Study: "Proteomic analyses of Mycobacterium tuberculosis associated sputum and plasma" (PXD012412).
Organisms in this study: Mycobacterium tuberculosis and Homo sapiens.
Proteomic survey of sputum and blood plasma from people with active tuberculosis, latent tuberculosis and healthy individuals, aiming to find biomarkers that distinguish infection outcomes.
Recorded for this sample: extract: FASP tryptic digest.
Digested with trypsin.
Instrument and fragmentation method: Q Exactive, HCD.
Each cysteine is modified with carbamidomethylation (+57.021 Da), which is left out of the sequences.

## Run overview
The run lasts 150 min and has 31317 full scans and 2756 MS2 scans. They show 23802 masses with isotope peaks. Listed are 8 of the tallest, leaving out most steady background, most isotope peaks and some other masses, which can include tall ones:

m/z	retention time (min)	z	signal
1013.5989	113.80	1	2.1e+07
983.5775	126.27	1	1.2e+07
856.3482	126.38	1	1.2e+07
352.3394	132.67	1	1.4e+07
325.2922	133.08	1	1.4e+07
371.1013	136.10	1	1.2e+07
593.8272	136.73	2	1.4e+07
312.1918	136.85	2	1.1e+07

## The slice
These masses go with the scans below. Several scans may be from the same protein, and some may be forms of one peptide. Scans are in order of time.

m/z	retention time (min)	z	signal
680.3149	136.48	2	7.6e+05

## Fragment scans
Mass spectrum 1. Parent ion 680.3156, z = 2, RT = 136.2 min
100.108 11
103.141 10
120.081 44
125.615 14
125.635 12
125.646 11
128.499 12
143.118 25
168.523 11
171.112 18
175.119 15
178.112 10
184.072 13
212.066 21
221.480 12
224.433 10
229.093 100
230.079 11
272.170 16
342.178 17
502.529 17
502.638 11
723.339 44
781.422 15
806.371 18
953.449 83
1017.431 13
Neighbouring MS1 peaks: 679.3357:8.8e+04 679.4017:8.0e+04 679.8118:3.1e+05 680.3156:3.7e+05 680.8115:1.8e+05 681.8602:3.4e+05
Fragment ions: nothing assigned
Best hit: not identified

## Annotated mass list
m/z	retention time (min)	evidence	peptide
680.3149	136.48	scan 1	not assigned